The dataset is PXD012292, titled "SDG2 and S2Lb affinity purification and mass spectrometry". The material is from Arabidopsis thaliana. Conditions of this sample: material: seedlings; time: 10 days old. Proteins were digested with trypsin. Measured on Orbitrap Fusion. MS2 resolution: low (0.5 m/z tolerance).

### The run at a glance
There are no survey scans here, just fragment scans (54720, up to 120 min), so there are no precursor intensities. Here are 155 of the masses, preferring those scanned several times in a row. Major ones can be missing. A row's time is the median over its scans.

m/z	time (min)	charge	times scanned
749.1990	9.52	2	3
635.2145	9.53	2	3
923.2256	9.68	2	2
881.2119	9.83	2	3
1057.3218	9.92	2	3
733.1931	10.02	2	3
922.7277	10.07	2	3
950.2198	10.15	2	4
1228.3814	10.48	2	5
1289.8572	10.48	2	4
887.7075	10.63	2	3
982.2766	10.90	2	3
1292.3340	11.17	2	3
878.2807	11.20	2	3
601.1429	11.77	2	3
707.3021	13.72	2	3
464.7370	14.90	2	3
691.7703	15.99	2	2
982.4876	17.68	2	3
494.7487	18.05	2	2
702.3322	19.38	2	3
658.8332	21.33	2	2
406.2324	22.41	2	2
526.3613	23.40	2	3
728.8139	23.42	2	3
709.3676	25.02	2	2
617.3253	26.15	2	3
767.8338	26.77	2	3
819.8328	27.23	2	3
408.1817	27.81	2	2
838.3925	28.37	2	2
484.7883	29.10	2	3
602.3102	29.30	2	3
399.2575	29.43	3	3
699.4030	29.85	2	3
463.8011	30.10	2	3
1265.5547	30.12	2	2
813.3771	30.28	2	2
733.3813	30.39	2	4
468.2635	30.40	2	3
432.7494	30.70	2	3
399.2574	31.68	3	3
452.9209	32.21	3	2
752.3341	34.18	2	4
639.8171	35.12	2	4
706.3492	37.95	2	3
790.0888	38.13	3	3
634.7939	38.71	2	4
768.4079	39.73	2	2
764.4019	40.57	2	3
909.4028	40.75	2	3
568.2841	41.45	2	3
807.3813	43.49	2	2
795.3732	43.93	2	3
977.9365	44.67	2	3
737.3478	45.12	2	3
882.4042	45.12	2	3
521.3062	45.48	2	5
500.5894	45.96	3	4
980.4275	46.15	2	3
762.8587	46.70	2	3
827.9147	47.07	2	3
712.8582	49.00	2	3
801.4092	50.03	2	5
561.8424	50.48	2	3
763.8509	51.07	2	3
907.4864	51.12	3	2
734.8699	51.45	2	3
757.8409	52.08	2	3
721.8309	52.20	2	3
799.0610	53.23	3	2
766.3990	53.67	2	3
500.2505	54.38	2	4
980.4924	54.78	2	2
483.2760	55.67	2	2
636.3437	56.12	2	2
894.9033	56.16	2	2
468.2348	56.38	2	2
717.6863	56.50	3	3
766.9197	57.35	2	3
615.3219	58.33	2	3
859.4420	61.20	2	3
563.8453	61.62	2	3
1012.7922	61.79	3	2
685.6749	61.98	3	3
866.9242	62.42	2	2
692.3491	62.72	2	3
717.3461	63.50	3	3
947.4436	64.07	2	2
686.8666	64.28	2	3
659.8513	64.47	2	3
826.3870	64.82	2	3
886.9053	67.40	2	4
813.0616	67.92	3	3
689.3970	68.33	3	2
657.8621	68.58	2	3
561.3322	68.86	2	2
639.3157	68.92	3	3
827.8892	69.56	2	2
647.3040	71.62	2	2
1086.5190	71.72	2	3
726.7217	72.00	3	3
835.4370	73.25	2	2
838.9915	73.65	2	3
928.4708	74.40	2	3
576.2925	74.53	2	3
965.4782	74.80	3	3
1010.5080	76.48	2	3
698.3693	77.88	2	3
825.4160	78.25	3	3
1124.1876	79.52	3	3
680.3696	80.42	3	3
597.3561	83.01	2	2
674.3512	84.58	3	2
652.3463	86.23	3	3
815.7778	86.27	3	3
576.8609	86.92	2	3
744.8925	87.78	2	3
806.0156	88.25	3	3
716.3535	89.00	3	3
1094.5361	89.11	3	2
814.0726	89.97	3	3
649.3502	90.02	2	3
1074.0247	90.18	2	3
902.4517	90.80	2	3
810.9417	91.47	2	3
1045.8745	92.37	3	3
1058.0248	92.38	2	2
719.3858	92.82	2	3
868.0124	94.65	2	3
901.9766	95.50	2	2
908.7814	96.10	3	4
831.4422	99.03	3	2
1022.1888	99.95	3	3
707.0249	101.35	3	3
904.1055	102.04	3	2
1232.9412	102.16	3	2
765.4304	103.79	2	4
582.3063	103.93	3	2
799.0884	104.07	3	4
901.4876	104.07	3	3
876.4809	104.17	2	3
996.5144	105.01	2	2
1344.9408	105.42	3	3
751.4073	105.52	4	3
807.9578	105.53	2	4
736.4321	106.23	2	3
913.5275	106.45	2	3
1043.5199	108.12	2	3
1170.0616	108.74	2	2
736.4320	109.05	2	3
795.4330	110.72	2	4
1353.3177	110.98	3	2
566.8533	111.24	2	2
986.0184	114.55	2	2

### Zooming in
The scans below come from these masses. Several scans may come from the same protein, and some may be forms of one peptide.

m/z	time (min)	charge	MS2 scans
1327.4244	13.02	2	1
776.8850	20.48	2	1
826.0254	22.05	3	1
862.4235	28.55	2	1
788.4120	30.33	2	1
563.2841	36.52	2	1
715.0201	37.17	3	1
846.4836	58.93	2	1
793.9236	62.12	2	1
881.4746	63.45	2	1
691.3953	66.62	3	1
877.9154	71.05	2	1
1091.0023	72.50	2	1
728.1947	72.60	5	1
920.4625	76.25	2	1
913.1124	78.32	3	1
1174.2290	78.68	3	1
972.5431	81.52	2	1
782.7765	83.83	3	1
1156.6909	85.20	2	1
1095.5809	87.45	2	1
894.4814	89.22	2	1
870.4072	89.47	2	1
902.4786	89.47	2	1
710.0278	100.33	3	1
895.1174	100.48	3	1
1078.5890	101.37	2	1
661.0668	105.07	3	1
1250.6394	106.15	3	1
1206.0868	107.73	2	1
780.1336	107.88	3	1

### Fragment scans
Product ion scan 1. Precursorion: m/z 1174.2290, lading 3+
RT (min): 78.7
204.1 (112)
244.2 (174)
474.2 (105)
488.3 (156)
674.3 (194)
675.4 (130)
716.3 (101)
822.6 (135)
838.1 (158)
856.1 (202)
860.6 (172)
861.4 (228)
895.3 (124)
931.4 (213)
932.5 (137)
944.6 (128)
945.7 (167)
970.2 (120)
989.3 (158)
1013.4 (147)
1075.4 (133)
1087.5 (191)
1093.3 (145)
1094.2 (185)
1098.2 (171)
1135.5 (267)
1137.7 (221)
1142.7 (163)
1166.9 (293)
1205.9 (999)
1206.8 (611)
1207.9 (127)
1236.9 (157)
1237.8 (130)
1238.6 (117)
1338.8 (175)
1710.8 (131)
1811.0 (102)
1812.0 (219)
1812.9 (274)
Peaks accounted for: no ion series assigned
Matches: unidentified

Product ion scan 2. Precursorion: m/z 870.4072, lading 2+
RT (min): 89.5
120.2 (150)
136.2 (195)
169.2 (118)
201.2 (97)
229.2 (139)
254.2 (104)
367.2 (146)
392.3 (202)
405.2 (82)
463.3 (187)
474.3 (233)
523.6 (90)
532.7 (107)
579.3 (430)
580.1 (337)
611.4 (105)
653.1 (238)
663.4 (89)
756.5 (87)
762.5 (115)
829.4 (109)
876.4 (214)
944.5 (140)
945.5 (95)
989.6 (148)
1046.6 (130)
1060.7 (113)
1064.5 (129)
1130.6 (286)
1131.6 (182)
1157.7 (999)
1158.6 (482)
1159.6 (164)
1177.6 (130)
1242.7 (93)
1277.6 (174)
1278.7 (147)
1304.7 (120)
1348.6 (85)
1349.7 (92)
Peaks accounted for: 474.3 = y4; 611.4 = y5; 829.4 = y7; 944.5 = y8; 1130.6 = y9; 1277.6 = y10; 1348.6 = y11; 756.5 = y12 2+; 229.2 = b2; 392.3 = b3; 463.3 = b4; 201.2 = a2; 120.2 = immonium F; 136.2 = immonium Y; 945.5 = y8 isotope; 1131.6 = y9 isotope; 1278.7 = y10 isotope
Matches:
#1 DLYAFWDAFHPTEK: almost certain, 99%
From: GDSL esterase/lipase LTL1 (LTL1, Q9M8Y5)

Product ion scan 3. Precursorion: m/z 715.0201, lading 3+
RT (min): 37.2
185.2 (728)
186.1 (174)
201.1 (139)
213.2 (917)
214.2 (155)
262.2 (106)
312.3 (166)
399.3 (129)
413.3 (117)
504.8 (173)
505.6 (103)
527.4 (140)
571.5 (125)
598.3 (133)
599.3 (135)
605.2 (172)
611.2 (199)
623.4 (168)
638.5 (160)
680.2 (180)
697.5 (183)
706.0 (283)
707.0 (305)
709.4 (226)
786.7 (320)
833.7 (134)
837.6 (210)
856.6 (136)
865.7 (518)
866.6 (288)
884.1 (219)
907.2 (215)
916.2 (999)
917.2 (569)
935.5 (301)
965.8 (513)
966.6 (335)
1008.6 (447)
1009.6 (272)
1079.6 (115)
Peaks accounted for: 262.2 = y2; 399.3 = y3; 527.4 = y4; 598.3 = y5; 1008.6 = y9; 504.8 = y9 2+; 1079.6 = y10; 786.7 = y15 2+; 865.7 = y17 2+; 916.2 = y18 2+; 965.8 = y19 2+; 213.2 = b2; 312.3 = b3; 413.3 = b4; 856.6 = y17-H2O 2+; 907.2 = y18-H2O 2+; 185.2 = a2; 571.5 = b6 or y17-H2O 3+; 1009.6 = y9 isotope
Matches:
#1 VLVTGTGAM(+15.99)GC(+57.02)APAELAQHSR at M+1: almost certain, 99%
From: GDSL esterase/lipase LTL1 (LTL1, Q9M8Y5)

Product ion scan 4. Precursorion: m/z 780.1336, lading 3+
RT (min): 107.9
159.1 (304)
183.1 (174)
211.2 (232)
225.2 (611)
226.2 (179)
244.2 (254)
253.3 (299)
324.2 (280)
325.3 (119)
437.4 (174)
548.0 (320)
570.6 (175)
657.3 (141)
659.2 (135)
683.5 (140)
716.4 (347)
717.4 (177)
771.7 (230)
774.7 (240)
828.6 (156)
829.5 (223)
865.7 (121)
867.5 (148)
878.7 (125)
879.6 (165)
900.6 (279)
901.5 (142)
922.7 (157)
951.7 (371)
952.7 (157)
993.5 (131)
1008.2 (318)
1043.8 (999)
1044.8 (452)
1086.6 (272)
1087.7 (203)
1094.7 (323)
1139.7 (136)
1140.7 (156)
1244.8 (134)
Peaks accounted for: no ion series assigned
Matches: unassigned

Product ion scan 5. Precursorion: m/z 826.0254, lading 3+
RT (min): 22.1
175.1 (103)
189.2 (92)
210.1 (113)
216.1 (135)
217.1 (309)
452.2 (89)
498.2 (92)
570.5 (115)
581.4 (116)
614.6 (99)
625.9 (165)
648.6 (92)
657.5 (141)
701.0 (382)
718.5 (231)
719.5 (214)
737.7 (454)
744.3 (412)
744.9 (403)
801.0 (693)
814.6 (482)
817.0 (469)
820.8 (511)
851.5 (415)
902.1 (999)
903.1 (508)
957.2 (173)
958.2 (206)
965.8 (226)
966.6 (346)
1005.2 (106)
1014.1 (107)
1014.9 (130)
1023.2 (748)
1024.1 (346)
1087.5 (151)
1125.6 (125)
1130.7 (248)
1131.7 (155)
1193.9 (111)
Peaks accounted for: 175.1 = y1; 452.2 = y3; 581.4 = y4; 718.5 = y5; 570.5 = y9 2+; 657.5 = y11 2+; 701.0 = y12 2+; 744.3 = y13 2+; 801.0 = y14 2+; 851.5 = y15 2+; 902.1 = y16 2+; 965.8 = y17 2+; 1023.2 = y18 2+; 1087.5 = y19 2+; 1130.7 = y20 2+; 217.1 = b2; 625.9 = b12 2+; 957.2 = y17-H2O 2+; 1014.1 = y18-H2O 2+; 189.2 = a2
Matches:
#1 TDSQNQTTLSSSSNSGYHEYNR: almost certain, 99%
From: RNA pseudouridine synthase 6, chloroplastic (At4g21770, Q9SVS0)

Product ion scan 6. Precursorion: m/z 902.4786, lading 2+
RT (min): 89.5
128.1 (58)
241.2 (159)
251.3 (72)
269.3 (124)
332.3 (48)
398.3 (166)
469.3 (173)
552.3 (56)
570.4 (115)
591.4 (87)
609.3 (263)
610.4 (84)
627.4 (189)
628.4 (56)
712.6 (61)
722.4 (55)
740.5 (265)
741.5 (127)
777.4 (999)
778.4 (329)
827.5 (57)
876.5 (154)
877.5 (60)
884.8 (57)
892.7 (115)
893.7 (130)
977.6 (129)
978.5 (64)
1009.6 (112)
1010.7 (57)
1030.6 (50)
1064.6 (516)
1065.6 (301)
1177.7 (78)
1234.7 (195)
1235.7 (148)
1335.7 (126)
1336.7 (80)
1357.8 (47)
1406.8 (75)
Peaks accounted for: 332.3 = y3; 777.4 = y8; 876.5 = y9; 977.6 = y10; 1064.6 = y11; 1177.7 = y12; 1234.7 = y13; 1335.7 = y14; 1406.8 = y15; 269.3 = b2; 398.3 = b3; 469.3 = b4; 570.4 = b5; 627.4 = b6; 740.5 = b7; 827.5 = b8; 251.3 = b2-H2O; 552.3 = b5-H2O; 609.3 = b6-H2O; 722.4 = b7-H2O; 1009.6 = b10-H2O; 128.1 = a1; 241.2 = a2; 712.6 = a7; 893.7 = precursor-H2O 2+; 610.4 = b6-H2O isotope; 628.4 = b6 isotope; 741.5 = b7 isotope; 778.4 = y8 isotope; 877.5 = y9 isotope; 978.5 = y10 isotope; 1010.7 = b10-H2O isotope; 1065.6 = y11 isotope; 1235.7 = y13 isotope; 1336.7 = y14 isotope
Matches:
#1 (+42.01)-LLEATGISTVPGSGFGQK: more likely than not, 75%
#2 something unlisted: less likely, 25%
From: Glutamate--glyoxylate aminotransferase 1 (GGAT1, Q9LR30) (or a close relative), if the peptide is right

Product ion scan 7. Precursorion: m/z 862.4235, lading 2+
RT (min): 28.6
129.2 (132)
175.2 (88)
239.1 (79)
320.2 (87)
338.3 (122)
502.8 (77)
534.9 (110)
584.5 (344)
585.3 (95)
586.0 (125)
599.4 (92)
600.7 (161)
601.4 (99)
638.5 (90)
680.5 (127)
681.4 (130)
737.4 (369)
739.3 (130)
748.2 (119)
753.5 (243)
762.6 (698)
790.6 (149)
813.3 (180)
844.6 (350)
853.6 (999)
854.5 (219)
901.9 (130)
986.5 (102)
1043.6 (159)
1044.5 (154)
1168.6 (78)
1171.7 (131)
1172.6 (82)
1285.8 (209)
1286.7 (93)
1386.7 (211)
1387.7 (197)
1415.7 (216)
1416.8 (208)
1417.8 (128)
Peaks accounted for: 175.2 = y1; 680.5 = y6; 1043.6 = y9; 1171.7 = y10; 1285.8 = y11; 1386.7 = y12; 762.6 = y13 2+; 813.3 = y14 2+; 338.3 = b3; 681.4 = b6; 844.6 = b7; 753.5 = y13-H2O 2+; 320.2 = b3-H2O; 853.6 = precursor-H2O 2+; 1286.7 = y11 isotope; 1387.7 = y12 isotope
Matches:
#1 VTHTNQYAEAGTYLR: almost certain, 99%
From: RNA pseudouridine synthase 6, chloroplastic (At4g21770, Q9SVS0)

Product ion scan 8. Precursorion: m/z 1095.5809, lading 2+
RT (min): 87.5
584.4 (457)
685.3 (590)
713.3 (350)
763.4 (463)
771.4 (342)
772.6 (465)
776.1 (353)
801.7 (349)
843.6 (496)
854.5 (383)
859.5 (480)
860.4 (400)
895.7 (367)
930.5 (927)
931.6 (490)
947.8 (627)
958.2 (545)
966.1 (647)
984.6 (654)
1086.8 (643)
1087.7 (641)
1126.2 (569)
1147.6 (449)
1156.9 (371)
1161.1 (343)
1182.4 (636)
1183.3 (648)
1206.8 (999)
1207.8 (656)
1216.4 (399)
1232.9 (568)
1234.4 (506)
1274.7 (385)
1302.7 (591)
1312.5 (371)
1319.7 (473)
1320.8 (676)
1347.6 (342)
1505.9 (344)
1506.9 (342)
Peaks accounted for: 772.6 = y7; 859.5 = y8; 930.5 = y9; 1206.8 = y11; 1319.7 = y12; 1505.9 = y13; 584.4 = b5; 984.6 = b8; 685.3 = b6 or y6; 1086.8 = precursor-H2O 2+; 931.6 = y9 isotope; 1207.8 = y11 isotope; 1506.9 = y13 isotope
Matches:
#1 LNNNQTWLIYASSPINLTK: highly likely, 90%
From: glucan endo-1,3-beta-D-glucosidase (At5g15870, Q9LFT3)

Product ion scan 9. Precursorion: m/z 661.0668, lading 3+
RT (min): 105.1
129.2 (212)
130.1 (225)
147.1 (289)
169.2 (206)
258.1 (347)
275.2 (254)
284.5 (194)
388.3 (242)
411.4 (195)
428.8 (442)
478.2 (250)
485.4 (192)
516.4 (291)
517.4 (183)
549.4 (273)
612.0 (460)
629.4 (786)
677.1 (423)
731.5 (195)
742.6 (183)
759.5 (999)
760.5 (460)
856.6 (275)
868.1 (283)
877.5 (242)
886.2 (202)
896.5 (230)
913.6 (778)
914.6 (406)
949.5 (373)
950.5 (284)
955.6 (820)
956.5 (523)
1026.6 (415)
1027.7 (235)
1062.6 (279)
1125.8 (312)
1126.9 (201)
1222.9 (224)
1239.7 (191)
Peaks accounted for: 147.1 = y1; 275.2 = y2; 388.3 = y3; 516.4 = y4; 629.4 = y5; 742.6 = y6; 913.6 = y8; 1026.6 = y9; 1125.8 = y10; 1222.9 = y11; 612.0 = y11 2+; 886.2 = y17 2+; 549.4 = b6; 759.5 = b8; 428.8 = b9 2+; 955.6 = b10; 478.2 = b10 2+; 1239.7 = b13; 677.1 = b14 2+; 129.2 = y1-H2O; 130.1 = y1-NH3; 896.5 = y8-NH3; 731.5 = a8; 856.6 = y7 or b9; 914.6 = y8 isotope; 956.5 = b10 isotope; 1027.7 = y9 isotope; 1126.9 = y10 isotope
Matches:
#1 LPPGPSPLPVIGNLLQLQK: almost certain, 99%
From: Cytochrome P450 83A1 (CYP83A1, P48421)

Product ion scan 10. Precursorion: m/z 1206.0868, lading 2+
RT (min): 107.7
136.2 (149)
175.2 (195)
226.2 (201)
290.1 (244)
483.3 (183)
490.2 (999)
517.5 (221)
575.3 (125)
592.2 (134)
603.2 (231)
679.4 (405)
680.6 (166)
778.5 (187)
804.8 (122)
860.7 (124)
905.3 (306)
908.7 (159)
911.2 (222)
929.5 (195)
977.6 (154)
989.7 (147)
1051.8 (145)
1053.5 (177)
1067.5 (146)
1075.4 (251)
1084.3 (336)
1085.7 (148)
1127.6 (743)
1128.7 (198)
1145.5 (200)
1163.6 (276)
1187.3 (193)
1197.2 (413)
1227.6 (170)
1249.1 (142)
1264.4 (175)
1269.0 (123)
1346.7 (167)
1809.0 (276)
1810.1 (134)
Peaks accounted for: 1127.6 = y10; 1809.0 = y16; 905.3 = y16 2+; 290.1 = b2; 490.2 = b4; 603.2 = b5; 575.3 = a5; 1197.2 = precursor-H2O 2+; 1128.7 = y10 isotope; 1810.1 = y16 isotope
Matches:
#1 C(+57.02)EEAIPLDAWVPADDVLPLC(+57.02)K: more likely than not, 70%
#2 something unlisted: less likely, 30%
From: Ferredoxin--nitrite reductase, chloroplastic (NIR1, Q39161), if the peptide is right

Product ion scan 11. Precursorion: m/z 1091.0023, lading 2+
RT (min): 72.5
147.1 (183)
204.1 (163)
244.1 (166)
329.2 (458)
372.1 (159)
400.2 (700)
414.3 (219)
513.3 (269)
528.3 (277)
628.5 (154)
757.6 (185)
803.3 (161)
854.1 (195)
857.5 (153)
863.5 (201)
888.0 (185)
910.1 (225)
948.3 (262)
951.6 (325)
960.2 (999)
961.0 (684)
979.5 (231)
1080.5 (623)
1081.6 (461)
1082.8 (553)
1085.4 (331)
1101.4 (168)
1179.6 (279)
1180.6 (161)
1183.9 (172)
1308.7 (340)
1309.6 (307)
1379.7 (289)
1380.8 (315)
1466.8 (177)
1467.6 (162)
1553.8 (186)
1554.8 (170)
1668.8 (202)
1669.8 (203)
Peaks accounted for: 147.1 = y1; 528.3 = y4; 979.5 = y8; 1080.5 = y9; 1179.6 = y10; 1308.7 = y11; 1379.7 = y12; 1466.8 = y13; 1553.8 = y14; 1668.8 = y15; 329.2 = b3; 400.2 = b4; 513.3 = b5; 628.5 = b6; 1101.4 = b11; 372.1 = a4; 1081.6 = y9 isotope; 1180.6 = y10 isotope; 1309.6 = y11 isotope; 1467.6 = y13 isotope; 1554.8 = y14 isotope; 1669.8 = y15 isotope
Matches:
#1 DVNALDSSAEVTNSSYFYAK: almost certain, 99%
From: glucan endo-1,3-beta-D-glucosidase (At5g15870, Q9LFT3)

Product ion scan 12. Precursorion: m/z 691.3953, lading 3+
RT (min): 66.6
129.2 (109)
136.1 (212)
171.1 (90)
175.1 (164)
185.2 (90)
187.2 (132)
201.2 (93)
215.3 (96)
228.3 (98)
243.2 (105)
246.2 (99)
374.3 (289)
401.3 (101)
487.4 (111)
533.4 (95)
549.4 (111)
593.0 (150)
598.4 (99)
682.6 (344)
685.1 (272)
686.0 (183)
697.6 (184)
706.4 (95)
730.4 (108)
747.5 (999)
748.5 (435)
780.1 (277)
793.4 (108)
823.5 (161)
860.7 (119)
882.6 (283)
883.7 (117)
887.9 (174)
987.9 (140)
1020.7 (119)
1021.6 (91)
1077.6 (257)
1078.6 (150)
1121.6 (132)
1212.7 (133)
Peaks accounted for: 175.1 = y1; 246.2 = y2; 487.4 = y4; 747.5 = y6; 374.3 = y6 2+; 860.7 = y7; 1020.7 = y8; 1077.6 = y9; 228.3 = b2; 171.1 = b3 2+; 697.6 = b7; 882.6 = b9; 1212.7 = b12; 793.4 = b15 2+; 730.4 = y6-NH3; 136.1 = immonium Y; 748.5 = y6 isotope; 883.7 = b9 isotope; 1021.6 = y8 isotope; 1078.6 = y9 isotope
Matches:
#1 KVIVTGVGQIGC(+57.02)IPYQLAR: almost certain, 99%
From: GDSL esterase/lipase At1g33811 (At1g33811, Q8L5Z1)

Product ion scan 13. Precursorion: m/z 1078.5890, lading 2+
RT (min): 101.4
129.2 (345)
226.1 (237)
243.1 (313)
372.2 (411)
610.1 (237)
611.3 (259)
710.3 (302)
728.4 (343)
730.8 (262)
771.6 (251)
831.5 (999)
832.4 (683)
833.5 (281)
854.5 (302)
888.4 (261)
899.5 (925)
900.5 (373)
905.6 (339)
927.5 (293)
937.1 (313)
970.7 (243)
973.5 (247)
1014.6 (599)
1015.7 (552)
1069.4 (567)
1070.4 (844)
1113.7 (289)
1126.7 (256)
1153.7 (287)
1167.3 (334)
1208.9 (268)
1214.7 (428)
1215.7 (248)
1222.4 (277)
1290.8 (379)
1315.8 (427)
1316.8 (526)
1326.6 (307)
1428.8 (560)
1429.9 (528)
Peaks accounted for: 899.5 = y9; 1014.6 = y10; 1214.7 = y12; 1315.8 = y13; 1428.8 = y14; 243.1 = b2; 372.2 = b3; 728.4 = b7; 129.2 = y1-H2O; 226.1 = b2-NH3; 611.3 = b6-H2O; 710.3 = b7-H2O; 1069.4 = precursor-H2O 2+; 900.5 = y9 isotope; 1215.7 = y12 isotope; 1429.9 = y14 isotope
Matches:
#1 LEELGSVLTSLDPGDSIVIAK: highly likely, 90%
From: Phosphoenolpyruvate carboxylase 1 (PPC1, Q9MAH0)

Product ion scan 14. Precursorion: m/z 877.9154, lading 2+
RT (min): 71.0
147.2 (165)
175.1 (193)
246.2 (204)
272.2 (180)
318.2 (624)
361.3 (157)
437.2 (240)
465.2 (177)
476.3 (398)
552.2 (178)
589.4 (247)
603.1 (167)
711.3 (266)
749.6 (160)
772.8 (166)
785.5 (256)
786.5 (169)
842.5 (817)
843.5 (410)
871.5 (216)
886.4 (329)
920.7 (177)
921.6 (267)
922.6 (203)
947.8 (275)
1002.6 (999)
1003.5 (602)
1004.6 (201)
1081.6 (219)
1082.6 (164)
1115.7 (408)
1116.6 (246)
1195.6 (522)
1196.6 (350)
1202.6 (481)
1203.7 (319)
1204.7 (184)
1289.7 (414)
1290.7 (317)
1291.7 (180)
Peaks accounted for: 175.1 = y1; 749.6 = y7; 921.6 = y9; 1081.6 = y10; 1195.6 = y11; 272.2 = b3; 589.4 = y11-H2O 2+; 1082.6 = y10 isotope; 1196.6 = y11 isotope
Matches:
#1 DGVSSINC(+57.02)GDGFSGIIR at M+1: highly likely, 90%
From: glucan endo-1,3-beta-D-glucosidase (At5g15870, Q9LFT3)

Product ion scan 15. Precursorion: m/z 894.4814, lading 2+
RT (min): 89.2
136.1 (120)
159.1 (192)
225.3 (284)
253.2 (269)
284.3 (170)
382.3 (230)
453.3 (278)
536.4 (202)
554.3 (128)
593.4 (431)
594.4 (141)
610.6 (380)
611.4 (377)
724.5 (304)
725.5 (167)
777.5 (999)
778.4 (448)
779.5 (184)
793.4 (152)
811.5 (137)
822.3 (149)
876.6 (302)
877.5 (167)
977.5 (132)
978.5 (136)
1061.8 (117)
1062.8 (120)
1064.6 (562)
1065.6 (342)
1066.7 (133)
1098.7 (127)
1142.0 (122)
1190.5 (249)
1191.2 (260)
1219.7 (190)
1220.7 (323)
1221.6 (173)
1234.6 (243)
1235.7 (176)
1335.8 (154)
Peaks accounted for: 777.5 = y8; 876.6 = y9; 977.5 = y10; 1064.6 = y11; 1234.6 = y13; 1335.8 = y14; 253.2 = b2; 382.3 = b3; 453.3 = b4; 554.3 = b5; 724.5 = b7; 811.5 = b8; 593.4 = b6-H2O; 793.4 = b8-H2O; 225.3 = a2; 536.4 = y5 or b5-H2O; 594.4 = b6-H2O isotope; 725.5 = b7 isotope; 778.4 = y8 isotope; 877.5 = y9 isotope; 1065.6 = y11 isotope; 1235.7 = y13 isotope
Matches:
#1 (+26.02)-LLEATGISTVPGSGFGQK: highly likely, 90%
From: Glutamate--glyoxylate aminotransferase 1 (GGAT1, Q9LR30) (or a close relative)

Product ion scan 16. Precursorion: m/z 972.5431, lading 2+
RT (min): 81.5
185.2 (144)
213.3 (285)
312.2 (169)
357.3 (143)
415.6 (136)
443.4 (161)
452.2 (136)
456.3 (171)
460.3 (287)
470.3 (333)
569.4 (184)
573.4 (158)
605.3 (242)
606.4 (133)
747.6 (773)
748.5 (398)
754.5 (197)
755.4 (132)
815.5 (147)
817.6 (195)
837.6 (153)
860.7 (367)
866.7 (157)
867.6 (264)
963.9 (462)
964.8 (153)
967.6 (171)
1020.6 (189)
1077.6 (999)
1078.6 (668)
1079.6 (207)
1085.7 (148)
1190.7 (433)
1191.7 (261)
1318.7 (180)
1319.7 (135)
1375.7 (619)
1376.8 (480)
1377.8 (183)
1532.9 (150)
Against scan 12, the neutral mass is about 128.09 Da lighter. Recurring here: that scan's y6, y7, y8 and y9. Shifted by that mass: that scan's b7 to 569.4 (b6 here), b9 to 754.5 (b8 here).
Peaks accounted for: 747.6 = y6; 860.7 = y7; 1020.6 = y8; 1077.6 = y9; 1190.7 = y10; 1318.7 = y11; 1375.7 = y12; 866.7 = y16 2+; 213.3 = b2; 312.2 = b3; 470.3 = b5; 569.4 = b6; 754.5 = b8; 867.6 = b9; 185.2 = a2; 963.9 = precursor-H2O 2+; 748.5 = y6 isotope; 1078.6 = y9 isotope; 1191.7 = y10 isotope; 1319.7 = y11 isotope; 1376.8 = y12 isotope
Matches:
#1 VIVTGVGQIGC(+57.02)IPYQLAR: almost certain, 99%
From: GDSL esterase/lipase At1g33811 (At1g33811, Q8L5Z1)

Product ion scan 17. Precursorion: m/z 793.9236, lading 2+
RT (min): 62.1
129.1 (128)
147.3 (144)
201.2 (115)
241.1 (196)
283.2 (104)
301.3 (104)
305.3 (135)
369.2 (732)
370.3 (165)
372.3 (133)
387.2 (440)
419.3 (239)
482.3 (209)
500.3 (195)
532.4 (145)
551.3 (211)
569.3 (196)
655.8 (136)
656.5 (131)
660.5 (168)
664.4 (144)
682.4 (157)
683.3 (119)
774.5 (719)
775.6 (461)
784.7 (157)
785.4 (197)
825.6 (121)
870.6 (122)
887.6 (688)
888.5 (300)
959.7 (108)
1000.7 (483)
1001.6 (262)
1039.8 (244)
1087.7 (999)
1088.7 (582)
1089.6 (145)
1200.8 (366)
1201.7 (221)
Peaks accounted for: 147.3 = y1; 305.3 = y3; 419.3 = y4; 532.4 = y5; 660.5 = y6; 774.5 = y7; 887.6 = y8; 1000.7 = y9; 1087.7 = y10; 1200.8 = y11; 387.2 = b3; 500.3 = b4; 129.1 = y1-H2O; 201.2 = y2-NH3; 870.6 = y8-NH3; 241.1 = b2-H2O; 369.2 = b3-H2O; 482.3 = b4-H2O; 569.3 = b5-H2O; 682.4 = b6-H2O; 775.6 = y7 isotope; 888.5 = y8 isotope; 1001.6 = y9 isotope; 1088.7 = y10 isotope; 1201.7 = y11 isotope
Matches:
#1 EEQLSLINQLNSAK: almost certain, 99%
From: MAR-binding filament-like protein 1 (MFP1, Q9LW85)

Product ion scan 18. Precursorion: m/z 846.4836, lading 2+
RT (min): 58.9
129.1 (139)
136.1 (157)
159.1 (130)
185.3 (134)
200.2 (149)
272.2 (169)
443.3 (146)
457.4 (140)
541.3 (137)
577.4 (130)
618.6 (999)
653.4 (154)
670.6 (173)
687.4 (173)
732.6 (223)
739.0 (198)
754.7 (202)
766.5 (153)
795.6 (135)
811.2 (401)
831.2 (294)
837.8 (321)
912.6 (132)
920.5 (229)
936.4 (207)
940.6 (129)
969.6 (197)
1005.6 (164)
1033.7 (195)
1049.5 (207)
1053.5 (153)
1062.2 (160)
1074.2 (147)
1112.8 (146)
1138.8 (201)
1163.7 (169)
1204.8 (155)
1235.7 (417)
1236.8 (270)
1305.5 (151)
Peaks accounted for: 443.3 = y4; 687.4 = y6; 1138.8 = y10; 1235.7 = y11; 618.6 = y11 2+; 754.7 = y14 2+; 811.2 = y15 2+; 185.3 = b2; 272.2 = b3; 457.4 = b5; 1005.6 = b10; 837.8 = precursor-H2O 2+; 1236.8 = y11 isotope
Matches:
#1 ALSGQPPLKLPFPGNR: highly likely, 90%
From: Probable plastid-lipid-associated protein 3, chloroplastic (PAP3, O82291)

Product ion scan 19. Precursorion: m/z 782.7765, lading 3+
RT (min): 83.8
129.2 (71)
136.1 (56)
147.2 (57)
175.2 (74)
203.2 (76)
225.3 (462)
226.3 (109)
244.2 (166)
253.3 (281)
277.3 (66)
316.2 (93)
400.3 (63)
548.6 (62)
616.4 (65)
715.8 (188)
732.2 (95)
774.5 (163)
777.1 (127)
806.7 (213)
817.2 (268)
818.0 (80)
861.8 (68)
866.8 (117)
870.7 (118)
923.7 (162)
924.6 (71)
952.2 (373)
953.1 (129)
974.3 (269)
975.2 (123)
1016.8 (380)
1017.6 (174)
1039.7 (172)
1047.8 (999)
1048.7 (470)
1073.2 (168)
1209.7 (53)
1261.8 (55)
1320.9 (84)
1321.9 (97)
Peaks accounted for: 175.2 = y1; 817.2 = y15 2+; 866.8 = y16 2+; 923.7 = y17 2+; 974.3 = y18 2+; 1047.8 = y19 2+; 253.3 = b2; 400.3 = b3; 1209.7 = y11-H2O; 225.3 = a2; 777.1 = precursor-H2O 3+
Matches:
#1 (+26.02)-IIFTNVGNPHALGQKPLTFPR: about even, 40%
#2 something unlisted: about even, 60%
From: Glutamate--glyoxylate aminotransferase 1 (GGAT1, Q9LR30) (or a close relative), if the peptide is right

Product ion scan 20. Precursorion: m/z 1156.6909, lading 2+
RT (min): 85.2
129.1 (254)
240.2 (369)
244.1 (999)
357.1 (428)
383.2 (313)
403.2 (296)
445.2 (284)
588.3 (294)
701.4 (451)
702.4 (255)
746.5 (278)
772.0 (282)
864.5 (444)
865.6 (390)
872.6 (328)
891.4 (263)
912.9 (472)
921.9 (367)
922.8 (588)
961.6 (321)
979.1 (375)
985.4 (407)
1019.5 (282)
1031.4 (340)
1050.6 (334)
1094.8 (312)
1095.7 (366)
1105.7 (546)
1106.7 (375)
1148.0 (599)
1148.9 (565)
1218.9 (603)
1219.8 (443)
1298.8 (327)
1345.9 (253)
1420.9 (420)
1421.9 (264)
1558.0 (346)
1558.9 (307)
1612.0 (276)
Peaks accounted for: 244.1 = y2; 357.1 = y3; 1094.8 = y10; 1420.9 = y14; 1558.0 = y15; 1105.7 = b12; 1218.9 = b13; 772.0 = b16 2+; 872.6 = b18 2+; 129.1 = y1-H2O; 1345.9 = y13-H2O; 1612.0 = y16-NH3; 864.5 = a9; 1148.0 = precursor-H2O 2+; 1106.7 = b12 isotope; 1219.8 = b13 isotope; 1421.9 = y14 isotope; 1558.9 = y15 isotope
Matches:
#1 LLSGVTIAHGGVLPNINSVLLPK: highly likely, 90%
From: Probable histone H2A.7 (At5g59870, Q9FJE8)

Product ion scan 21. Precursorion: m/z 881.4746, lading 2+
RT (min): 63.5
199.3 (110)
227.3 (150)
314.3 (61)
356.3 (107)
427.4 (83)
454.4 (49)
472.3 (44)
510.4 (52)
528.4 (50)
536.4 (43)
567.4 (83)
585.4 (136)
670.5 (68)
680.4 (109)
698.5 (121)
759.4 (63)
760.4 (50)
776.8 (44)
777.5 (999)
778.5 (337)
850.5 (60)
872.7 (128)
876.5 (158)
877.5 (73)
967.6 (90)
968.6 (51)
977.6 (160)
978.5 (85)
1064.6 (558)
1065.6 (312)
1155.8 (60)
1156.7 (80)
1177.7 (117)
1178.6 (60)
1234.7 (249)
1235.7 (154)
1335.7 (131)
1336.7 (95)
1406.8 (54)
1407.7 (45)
Relative to scan 15, this peptide measures about 26.01 Da lighter. Recurring here: scan 15's y8, y9, y10, y11, y13 and y14. Moved by the same mass: scan 15's b2 to 227.3, b3 to 356.3, b4 to 427.4, b5 to 528.4, b7 to 698.5.
Peaks accounted for: 536.4 = y5; 777.5 = y8; 876.5 = y9; 977.6 = y10; 1064.6 = y11; 1177.7 = y12; 1234.7 = y13; 1335.7 = y14; 1406.8 = y15; 227.3 = b2; 356.3 = b3; 427.4 = b4; 528.4 = b5; 585.4 = b6; 698.5 = b7; 314.3 = y3-H2O; 510.4 = b5-H2O; 567.4 = b6-H2O; 967.6 = b10-H2O; 199.3 = a2; 670.5 = a7; 680.4 = y7 or b7-H2O; 872.7 = precursor-H2O 2+; 778.5 = y8 isotope; 877.5 = y9 isotope; 978.5 = y10 isotope; 1065.6 = y11 isotope; 1178.6 = y12 isotope; 1235.7 = y13 isotope; 1336.7 = y14 isotope; 1407.7 = y15 isotope
Matches:
#1 LLEATGISTVPGSGFGQK: almost certain, 99%
From: Glutamate--glyoxylate aminotransferase 1 (GGAT1, Q9LR30) (or a close relative)

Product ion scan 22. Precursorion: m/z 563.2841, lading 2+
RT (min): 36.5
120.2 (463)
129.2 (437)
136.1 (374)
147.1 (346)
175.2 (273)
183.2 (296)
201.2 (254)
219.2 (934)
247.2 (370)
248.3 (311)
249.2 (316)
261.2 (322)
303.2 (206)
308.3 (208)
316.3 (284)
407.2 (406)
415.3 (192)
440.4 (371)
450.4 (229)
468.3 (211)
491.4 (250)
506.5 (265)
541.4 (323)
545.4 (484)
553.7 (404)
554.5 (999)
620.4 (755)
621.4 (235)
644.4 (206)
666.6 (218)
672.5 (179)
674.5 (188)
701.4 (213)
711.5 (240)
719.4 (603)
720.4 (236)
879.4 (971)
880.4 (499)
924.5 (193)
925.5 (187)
Peaks accounted for: 147.1 = y1; 248.3 = y2; 620.4 = y6; 719.4 = y7; 879.4 = y8; 440.4 = y8 2+; 247.2 = b2; 407.2 = b3; 129.2 = y1-H2O; 701.4 = y7-H2O; 219.2 = a2; 554.5 = precursor-H2O 2+; 120.2 = immonium F; 621.4 = y6 isotope; 720.4 = y7 isotope; 880.4 = y8 isotope
Matches:
#1 VFC(+57.02)VGTVDTK: almost certain, 99%
From: TIM-barrel signal transduction protein (AXX17_At5g66350, A0A178UIK5)

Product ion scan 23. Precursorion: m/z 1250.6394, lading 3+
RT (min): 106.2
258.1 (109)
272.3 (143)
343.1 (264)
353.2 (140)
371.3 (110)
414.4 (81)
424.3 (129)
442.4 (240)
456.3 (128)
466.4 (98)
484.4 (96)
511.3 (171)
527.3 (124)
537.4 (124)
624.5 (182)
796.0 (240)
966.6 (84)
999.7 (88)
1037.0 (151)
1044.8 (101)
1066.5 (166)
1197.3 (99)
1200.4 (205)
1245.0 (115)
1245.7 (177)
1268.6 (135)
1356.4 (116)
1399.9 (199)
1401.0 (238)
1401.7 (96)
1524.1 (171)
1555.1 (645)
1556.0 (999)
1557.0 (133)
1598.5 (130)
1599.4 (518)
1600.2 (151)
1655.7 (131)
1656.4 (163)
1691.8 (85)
Peaks accounted for: 999.7 = y8; 1268.6 = y11; 796.0 = y14 2+; 1200.4 = y21 2+; 1356.4 = y24 2+; 1399.9 = y25 2+; 966.6 = y26 3+; 1555.1 = y28 2+; 1037.0 = y28 3+; 1598.5 = y29 2+; 258.1 = b3; 371.3 = b4; 442.4 = b5; 353.2 = b4-H2O; 424.3 = b5-H2O; 537.4 = b6-H2O; 343.1 = a4; 527.3 = a6; 1245.0 = precursor-H2O 3+
Matches:
#1 VASIALSPNVSAQIFMGLM(+15.99)VNPPKPGDISYDQFAR: about even, 50%
#2 VASIALSPNVSAQIFM(+15.99)GLMVNPPKPGDISYDQFAR: about even, 40%
Same sequence; the site is what is uncertain.
From: Glutamate--glyoxylate aminotransferase 1 (GGAT1, Q9LR30)

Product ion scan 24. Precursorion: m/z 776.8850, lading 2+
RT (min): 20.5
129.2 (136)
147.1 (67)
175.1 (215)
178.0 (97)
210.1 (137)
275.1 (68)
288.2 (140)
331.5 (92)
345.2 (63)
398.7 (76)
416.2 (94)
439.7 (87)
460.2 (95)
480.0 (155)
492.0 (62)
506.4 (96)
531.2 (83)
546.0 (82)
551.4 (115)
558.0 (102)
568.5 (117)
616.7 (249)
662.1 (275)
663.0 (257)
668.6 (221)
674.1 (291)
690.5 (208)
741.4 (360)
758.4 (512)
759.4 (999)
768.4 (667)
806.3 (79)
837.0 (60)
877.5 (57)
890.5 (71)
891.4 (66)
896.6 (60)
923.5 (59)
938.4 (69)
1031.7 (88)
Peaks accounted for: 175.1 = y1; 506.4 = y4; 345.2 = b3; 558.0 = b5; 662.1 = y5 or y11 2+
Matches:
#1 TQDVNFADRPPHR: about even, 55%
#2 something unlisted: about even, 45%
From: Cytochrome P450 83A1 (CYP83A1, P48421), if the peptide is right

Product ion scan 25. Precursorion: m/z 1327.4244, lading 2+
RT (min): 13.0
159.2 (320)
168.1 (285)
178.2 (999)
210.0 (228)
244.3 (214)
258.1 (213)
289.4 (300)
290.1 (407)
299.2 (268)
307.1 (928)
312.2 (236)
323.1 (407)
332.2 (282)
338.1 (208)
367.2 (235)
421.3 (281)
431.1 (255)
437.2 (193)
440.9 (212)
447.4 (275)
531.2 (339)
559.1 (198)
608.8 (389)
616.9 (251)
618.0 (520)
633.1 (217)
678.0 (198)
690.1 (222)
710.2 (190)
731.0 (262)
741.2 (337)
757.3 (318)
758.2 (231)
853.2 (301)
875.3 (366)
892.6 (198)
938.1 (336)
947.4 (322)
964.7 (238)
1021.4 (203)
Peaks accounted for: no ion series assigned
Matches: no peptide assigned

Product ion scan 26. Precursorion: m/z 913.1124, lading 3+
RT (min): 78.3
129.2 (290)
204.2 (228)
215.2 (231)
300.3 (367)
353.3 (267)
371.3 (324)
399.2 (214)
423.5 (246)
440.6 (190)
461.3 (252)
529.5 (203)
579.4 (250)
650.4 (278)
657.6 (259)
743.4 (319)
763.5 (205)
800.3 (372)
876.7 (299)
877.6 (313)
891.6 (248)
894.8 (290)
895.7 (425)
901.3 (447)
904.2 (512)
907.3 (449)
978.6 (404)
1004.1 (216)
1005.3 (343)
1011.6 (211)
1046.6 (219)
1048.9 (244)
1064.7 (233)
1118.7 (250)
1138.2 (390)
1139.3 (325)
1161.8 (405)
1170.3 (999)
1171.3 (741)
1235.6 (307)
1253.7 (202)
Peaks accounted for: 579.4 = y5; 650.4 = y6; 763.5 = y7; 978.6 = y9; 1235.6 = y12; 461.3 = b4; 129.2 = y1-H2O; 907.3 = precursor-H2O 3+
Matches:
#1 FEALAAHDAC(+57.02)VETSGSLNTIATSLMK: highly likely, 90%
From: Fumarate hydratase 1, mitochondrial (FUM1, P93033) (or a close relative)

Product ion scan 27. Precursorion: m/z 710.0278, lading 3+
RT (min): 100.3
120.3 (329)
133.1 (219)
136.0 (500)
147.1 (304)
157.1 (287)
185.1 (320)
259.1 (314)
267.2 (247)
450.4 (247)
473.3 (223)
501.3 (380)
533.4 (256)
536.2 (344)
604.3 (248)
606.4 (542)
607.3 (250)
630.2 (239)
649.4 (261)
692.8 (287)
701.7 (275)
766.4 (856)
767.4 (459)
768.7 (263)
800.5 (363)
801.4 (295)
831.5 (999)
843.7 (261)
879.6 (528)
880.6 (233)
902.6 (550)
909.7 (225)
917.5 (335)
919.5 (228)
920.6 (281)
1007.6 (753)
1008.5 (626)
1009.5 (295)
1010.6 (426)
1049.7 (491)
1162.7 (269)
Peaks accounted for: 147.1 = y1; 450.4 = y4; 606.4 = y6; 766.4 = y7; 879.6 = y8; 1007.6 = y10; 185.1 = b2; 536.2 = b5; 649.4 = b6; 157.1 = a2; 120.3 = immonium F; 136.0 = immonium Y; 607.3 = y6 isotope; 767.4 = y7 isotope; 880.6 = y8 isotope
Matches:
#1 ALGYMIAQC(+57.02)LGAIC(+57.02)GVGFVK: almost certain, 99%
From: Aquaporin PIP2-7 (PIP2-7, P93004)

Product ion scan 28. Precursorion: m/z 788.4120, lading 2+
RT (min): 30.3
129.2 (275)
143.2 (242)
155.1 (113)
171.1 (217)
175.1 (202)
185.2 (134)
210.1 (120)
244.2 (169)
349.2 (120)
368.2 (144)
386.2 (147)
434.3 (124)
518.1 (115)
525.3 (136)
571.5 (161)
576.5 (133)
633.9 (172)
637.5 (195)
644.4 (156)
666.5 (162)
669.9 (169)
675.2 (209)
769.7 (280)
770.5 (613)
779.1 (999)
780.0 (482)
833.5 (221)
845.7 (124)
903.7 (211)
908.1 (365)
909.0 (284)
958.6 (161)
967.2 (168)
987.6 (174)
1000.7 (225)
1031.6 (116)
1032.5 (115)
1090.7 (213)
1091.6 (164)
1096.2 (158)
Peaks accounted for: 349.2 = y3; 576.5 = y5; 833.5 = y8; 1090.7 = y10; 386.2 = b5; 244.2 = y2-H2O; 368.2 = b5-H2O; 129.2 = b2 or y1-H2O; 779.1 = precursor-H2O 2+; 1091.6 = y10 isotope
Matches:
#1 GAAADVEKGTVQVSDK at M+1: more likely than not, 65%
#2 something unlisted: less likely, 35%
From: SLH domain-containing protein (AN1_LOCUS23128, A0A654G3J9), if the peptide is right

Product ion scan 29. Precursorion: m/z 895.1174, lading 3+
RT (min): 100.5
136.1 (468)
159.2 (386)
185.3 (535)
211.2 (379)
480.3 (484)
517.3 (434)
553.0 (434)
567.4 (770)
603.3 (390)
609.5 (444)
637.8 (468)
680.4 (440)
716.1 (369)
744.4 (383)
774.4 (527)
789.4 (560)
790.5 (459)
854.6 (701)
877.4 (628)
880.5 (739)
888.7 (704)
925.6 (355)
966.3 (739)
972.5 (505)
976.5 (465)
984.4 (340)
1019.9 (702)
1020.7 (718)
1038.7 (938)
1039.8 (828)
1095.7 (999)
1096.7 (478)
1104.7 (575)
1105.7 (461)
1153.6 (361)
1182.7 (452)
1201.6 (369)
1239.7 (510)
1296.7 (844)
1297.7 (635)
Peaks accounted for: 480.3 = y4; 567.4 = y5; 680.4 = y6; 880.5 = y8; 1038.7 = y10; 1095.7 = y11; 1182.7 = y12; 1239.7 = y13; 1296.7 = y14; 854.6 = y19 2+; 1104.7 = y24 2+; 976.5 = b9; 1096.7 = y11 isotope; 1297.7 = y14 isotope
Matches:
#1 QAFEDNSLAGAIGLGGSGGTSLISSAFR: highly likely, 90%
From: TIM-barrel signal transduction protein (AXX17_At5g66350, A0A178UIK5)

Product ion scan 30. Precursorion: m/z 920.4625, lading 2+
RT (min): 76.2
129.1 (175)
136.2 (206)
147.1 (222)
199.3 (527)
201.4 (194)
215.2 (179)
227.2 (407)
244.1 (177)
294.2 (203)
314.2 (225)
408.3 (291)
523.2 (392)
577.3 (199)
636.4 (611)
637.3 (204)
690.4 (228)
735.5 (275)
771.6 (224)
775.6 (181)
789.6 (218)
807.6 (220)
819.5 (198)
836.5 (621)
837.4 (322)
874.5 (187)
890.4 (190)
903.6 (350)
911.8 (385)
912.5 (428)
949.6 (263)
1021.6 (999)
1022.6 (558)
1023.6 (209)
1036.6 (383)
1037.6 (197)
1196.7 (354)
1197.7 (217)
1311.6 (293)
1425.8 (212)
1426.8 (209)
Peaks accounted for: 147.1 = y1; 294.2 = y2; 408.3 = y3; 523.2 = y4; 636.4 = y5; 735.5 = y6; 836.5 = y7; 949.6 = y8; 1036.6 = y9; 1196.7 = y10; 1311.6 = y11; 1425.8 = y12; 807.6 = y14 2+; 227.2 = b2; 314.2 = b3; 129.1 = y1-H2O; 819.5 = y7-NH3; 874.5 = b8-NH3; 199.3 = a2; 911.8 = precursor-H2O 2+; 637.3 = y5 isotope; 837.4 = y7 isotope; 1037.6 = y9 isotope; 1197.7 = y10 isotope; 1426.8 = y12 isotope
Matches:
#1 LLSTNDC(+57.02)SITVLDNFK: almost certain, 99%
From: glucan endo-1,3-beta-D-glucosidase (At5g15870, Q9LFT3)

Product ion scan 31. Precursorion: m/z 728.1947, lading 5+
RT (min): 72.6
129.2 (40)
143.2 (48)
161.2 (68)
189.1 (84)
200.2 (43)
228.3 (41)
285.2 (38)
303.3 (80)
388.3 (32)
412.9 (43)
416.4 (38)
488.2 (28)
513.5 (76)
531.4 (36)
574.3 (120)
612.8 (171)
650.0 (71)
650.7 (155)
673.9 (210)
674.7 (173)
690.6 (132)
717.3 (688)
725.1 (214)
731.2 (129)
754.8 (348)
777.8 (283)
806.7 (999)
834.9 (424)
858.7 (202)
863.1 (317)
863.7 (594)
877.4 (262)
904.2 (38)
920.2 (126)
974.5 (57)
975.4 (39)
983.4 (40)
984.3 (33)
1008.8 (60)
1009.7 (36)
Peaks accounted for: no ion series assigned
Matches: unknown

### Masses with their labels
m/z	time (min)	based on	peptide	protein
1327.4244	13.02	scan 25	not assigned	-
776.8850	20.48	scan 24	TQDVNFADRPPHR (uncertain)	CYP83A1, if the peptide is right
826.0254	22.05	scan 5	TDSQNQTTLSSSSNSGYHEYNR	At4g21770
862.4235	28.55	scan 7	VTHTNQYAEAGTYLR	At4g21770
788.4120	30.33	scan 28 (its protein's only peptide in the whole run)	GAAADVEKGTVQVSDK at M+1 (uncertain)	SLH domain-containing protein (A0A654G3J9), if the peptide is right (rests on one peptide)
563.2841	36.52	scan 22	VFC(+57.02)VGTVDTK	TIM-barrel signal transduction protein (A0A178UIK5)
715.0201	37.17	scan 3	VLVTGTGAM(+15.99)GC(+57.02)APAELAQHSR at M+1	LTL1
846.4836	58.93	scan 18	ALSGQPPLKLPFPGNR	PAP3
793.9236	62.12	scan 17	EEQLSLINQLNSAK	MFP1
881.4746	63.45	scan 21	LLEATGISTVPGSGFGQK	GGAT1 (or a close relative)
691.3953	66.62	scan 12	KVIVTGVGQIGC(+57.02)IPYQLAR	At1g33811
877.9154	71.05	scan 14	DGVSSINC(+57.02)GDGFSGIIR at M+1	glucan endo-1,3-beta-D-glucosidase (Q9LFT3)
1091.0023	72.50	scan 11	DVNALDSSAEVTNSSYFYAK	glucan endo-1,3-beta-D-glucosidase (Q9LFT3)
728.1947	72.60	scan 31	not assigned	-
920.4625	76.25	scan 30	LLSTNDC(+57.02)SITVLDNFK	glucan endo-1,3-beta-D-glucosidase (Q9LFT3)
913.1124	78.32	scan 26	FEALAAHDAC(+57.02)VETSGSLNTIATSLMK	FUM1 (or a close relative)
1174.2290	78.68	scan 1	not assigned	-
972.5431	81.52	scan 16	VIVTGVGQIGC(+57.02)IPYQLAR	At1g33811
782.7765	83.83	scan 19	(+26.02)-IIFTNVGNPHALGQKPLTFPR (only a guess)	GGAT1 (or a close relative), if the peptide is right
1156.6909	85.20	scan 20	LLSGVTIAHGGVLPNINSVLLPK	At5g59870
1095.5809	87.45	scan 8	LNNNQTWLIYASSPINLTK	glucan endo-1,3-beta-D-glucosidase (Q9LFT3)
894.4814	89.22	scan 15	(+26.02)-LLEATGISTVPGSGFGQK	GGAT1 (or a close relative)
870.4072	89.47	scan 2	DLYAFWDAFHPTEK	LTL1
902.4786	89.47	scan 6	(+42.01)-LLEATGISTVPGSGFGQK (uncertain)	GGAT1 (or a close relative), if the peptide is right
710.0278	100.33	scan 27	ALGYMIAQC(+57.02)LGAIC(+57.02)GVGFVK	PIP2-7
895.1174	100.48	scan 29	QAFEDNSLAGAIGLGGSGGTSLISSAFR	TIM-barrel signal transduction protein (A0A178UIK5)
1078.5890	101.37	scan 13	LEELGSVLTSLDPGDSIVIAK	PPC1
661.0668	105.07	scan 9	LPPGPSPLPVIGNLLQLQK	CYP83A1
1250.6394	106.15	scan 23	VASIALSPNVSAQIFMGLM(+15.99)VNPPKPGDISYDQFAR (site uncertain)	GGAT1
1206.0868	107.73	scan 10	C(+57.02)EEAIPLDAWVPADDVLPLC(+57.02)K (uncertain)	NIR1, if the peptide is right
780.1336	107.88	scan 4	not assigned	-

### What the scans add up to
- Scans 2 and 3: 2 peptides of GDSL esterase/lipase LTL1 (LTL1, Q9M8Y5). These scans cover residues 214-234 and 320-333 of its 366 residues.
- Scans 5 and 7: 2 peptides of RNA pseudouridine synthase 6, chloroplastic (At4g21770, Q9SVS0). These scans cover residues 57-78 and 177-191 of its 472 residues.
- Scans 8, 11, 14 and 30: 4 peptides of glucan endo-1,3-beta-D-glucosidase (At5g15870, Q9LFT3). These scans cover residues 213-248, 307-322 and 370-389 of its 745 residues.
- Scans 12 and 16: 2 peptides of GDSL esterase/lipase At1g33811 (At1g33811, Q8L5Z1). These scans cover residues 218-236 of its 370 residues.
- Scans 15, 21 and 23: 2 peptides of Glutamate--glyoxylate aminotransferase 1 (GGAT1, Q9LR30). These scans cover residues 320-354 and 420-437 of its 481 residues. 1 of the peptides could also come from a close relative. Scans 6 and 19 may belong here too.
- Scans 22 and 29: 2 peptides of TIM-barrel signal transduction protein (AXX17_At5g66350, A0A178UIK5). These scans cover residues 8-17 and 110-137 of its 754 residues.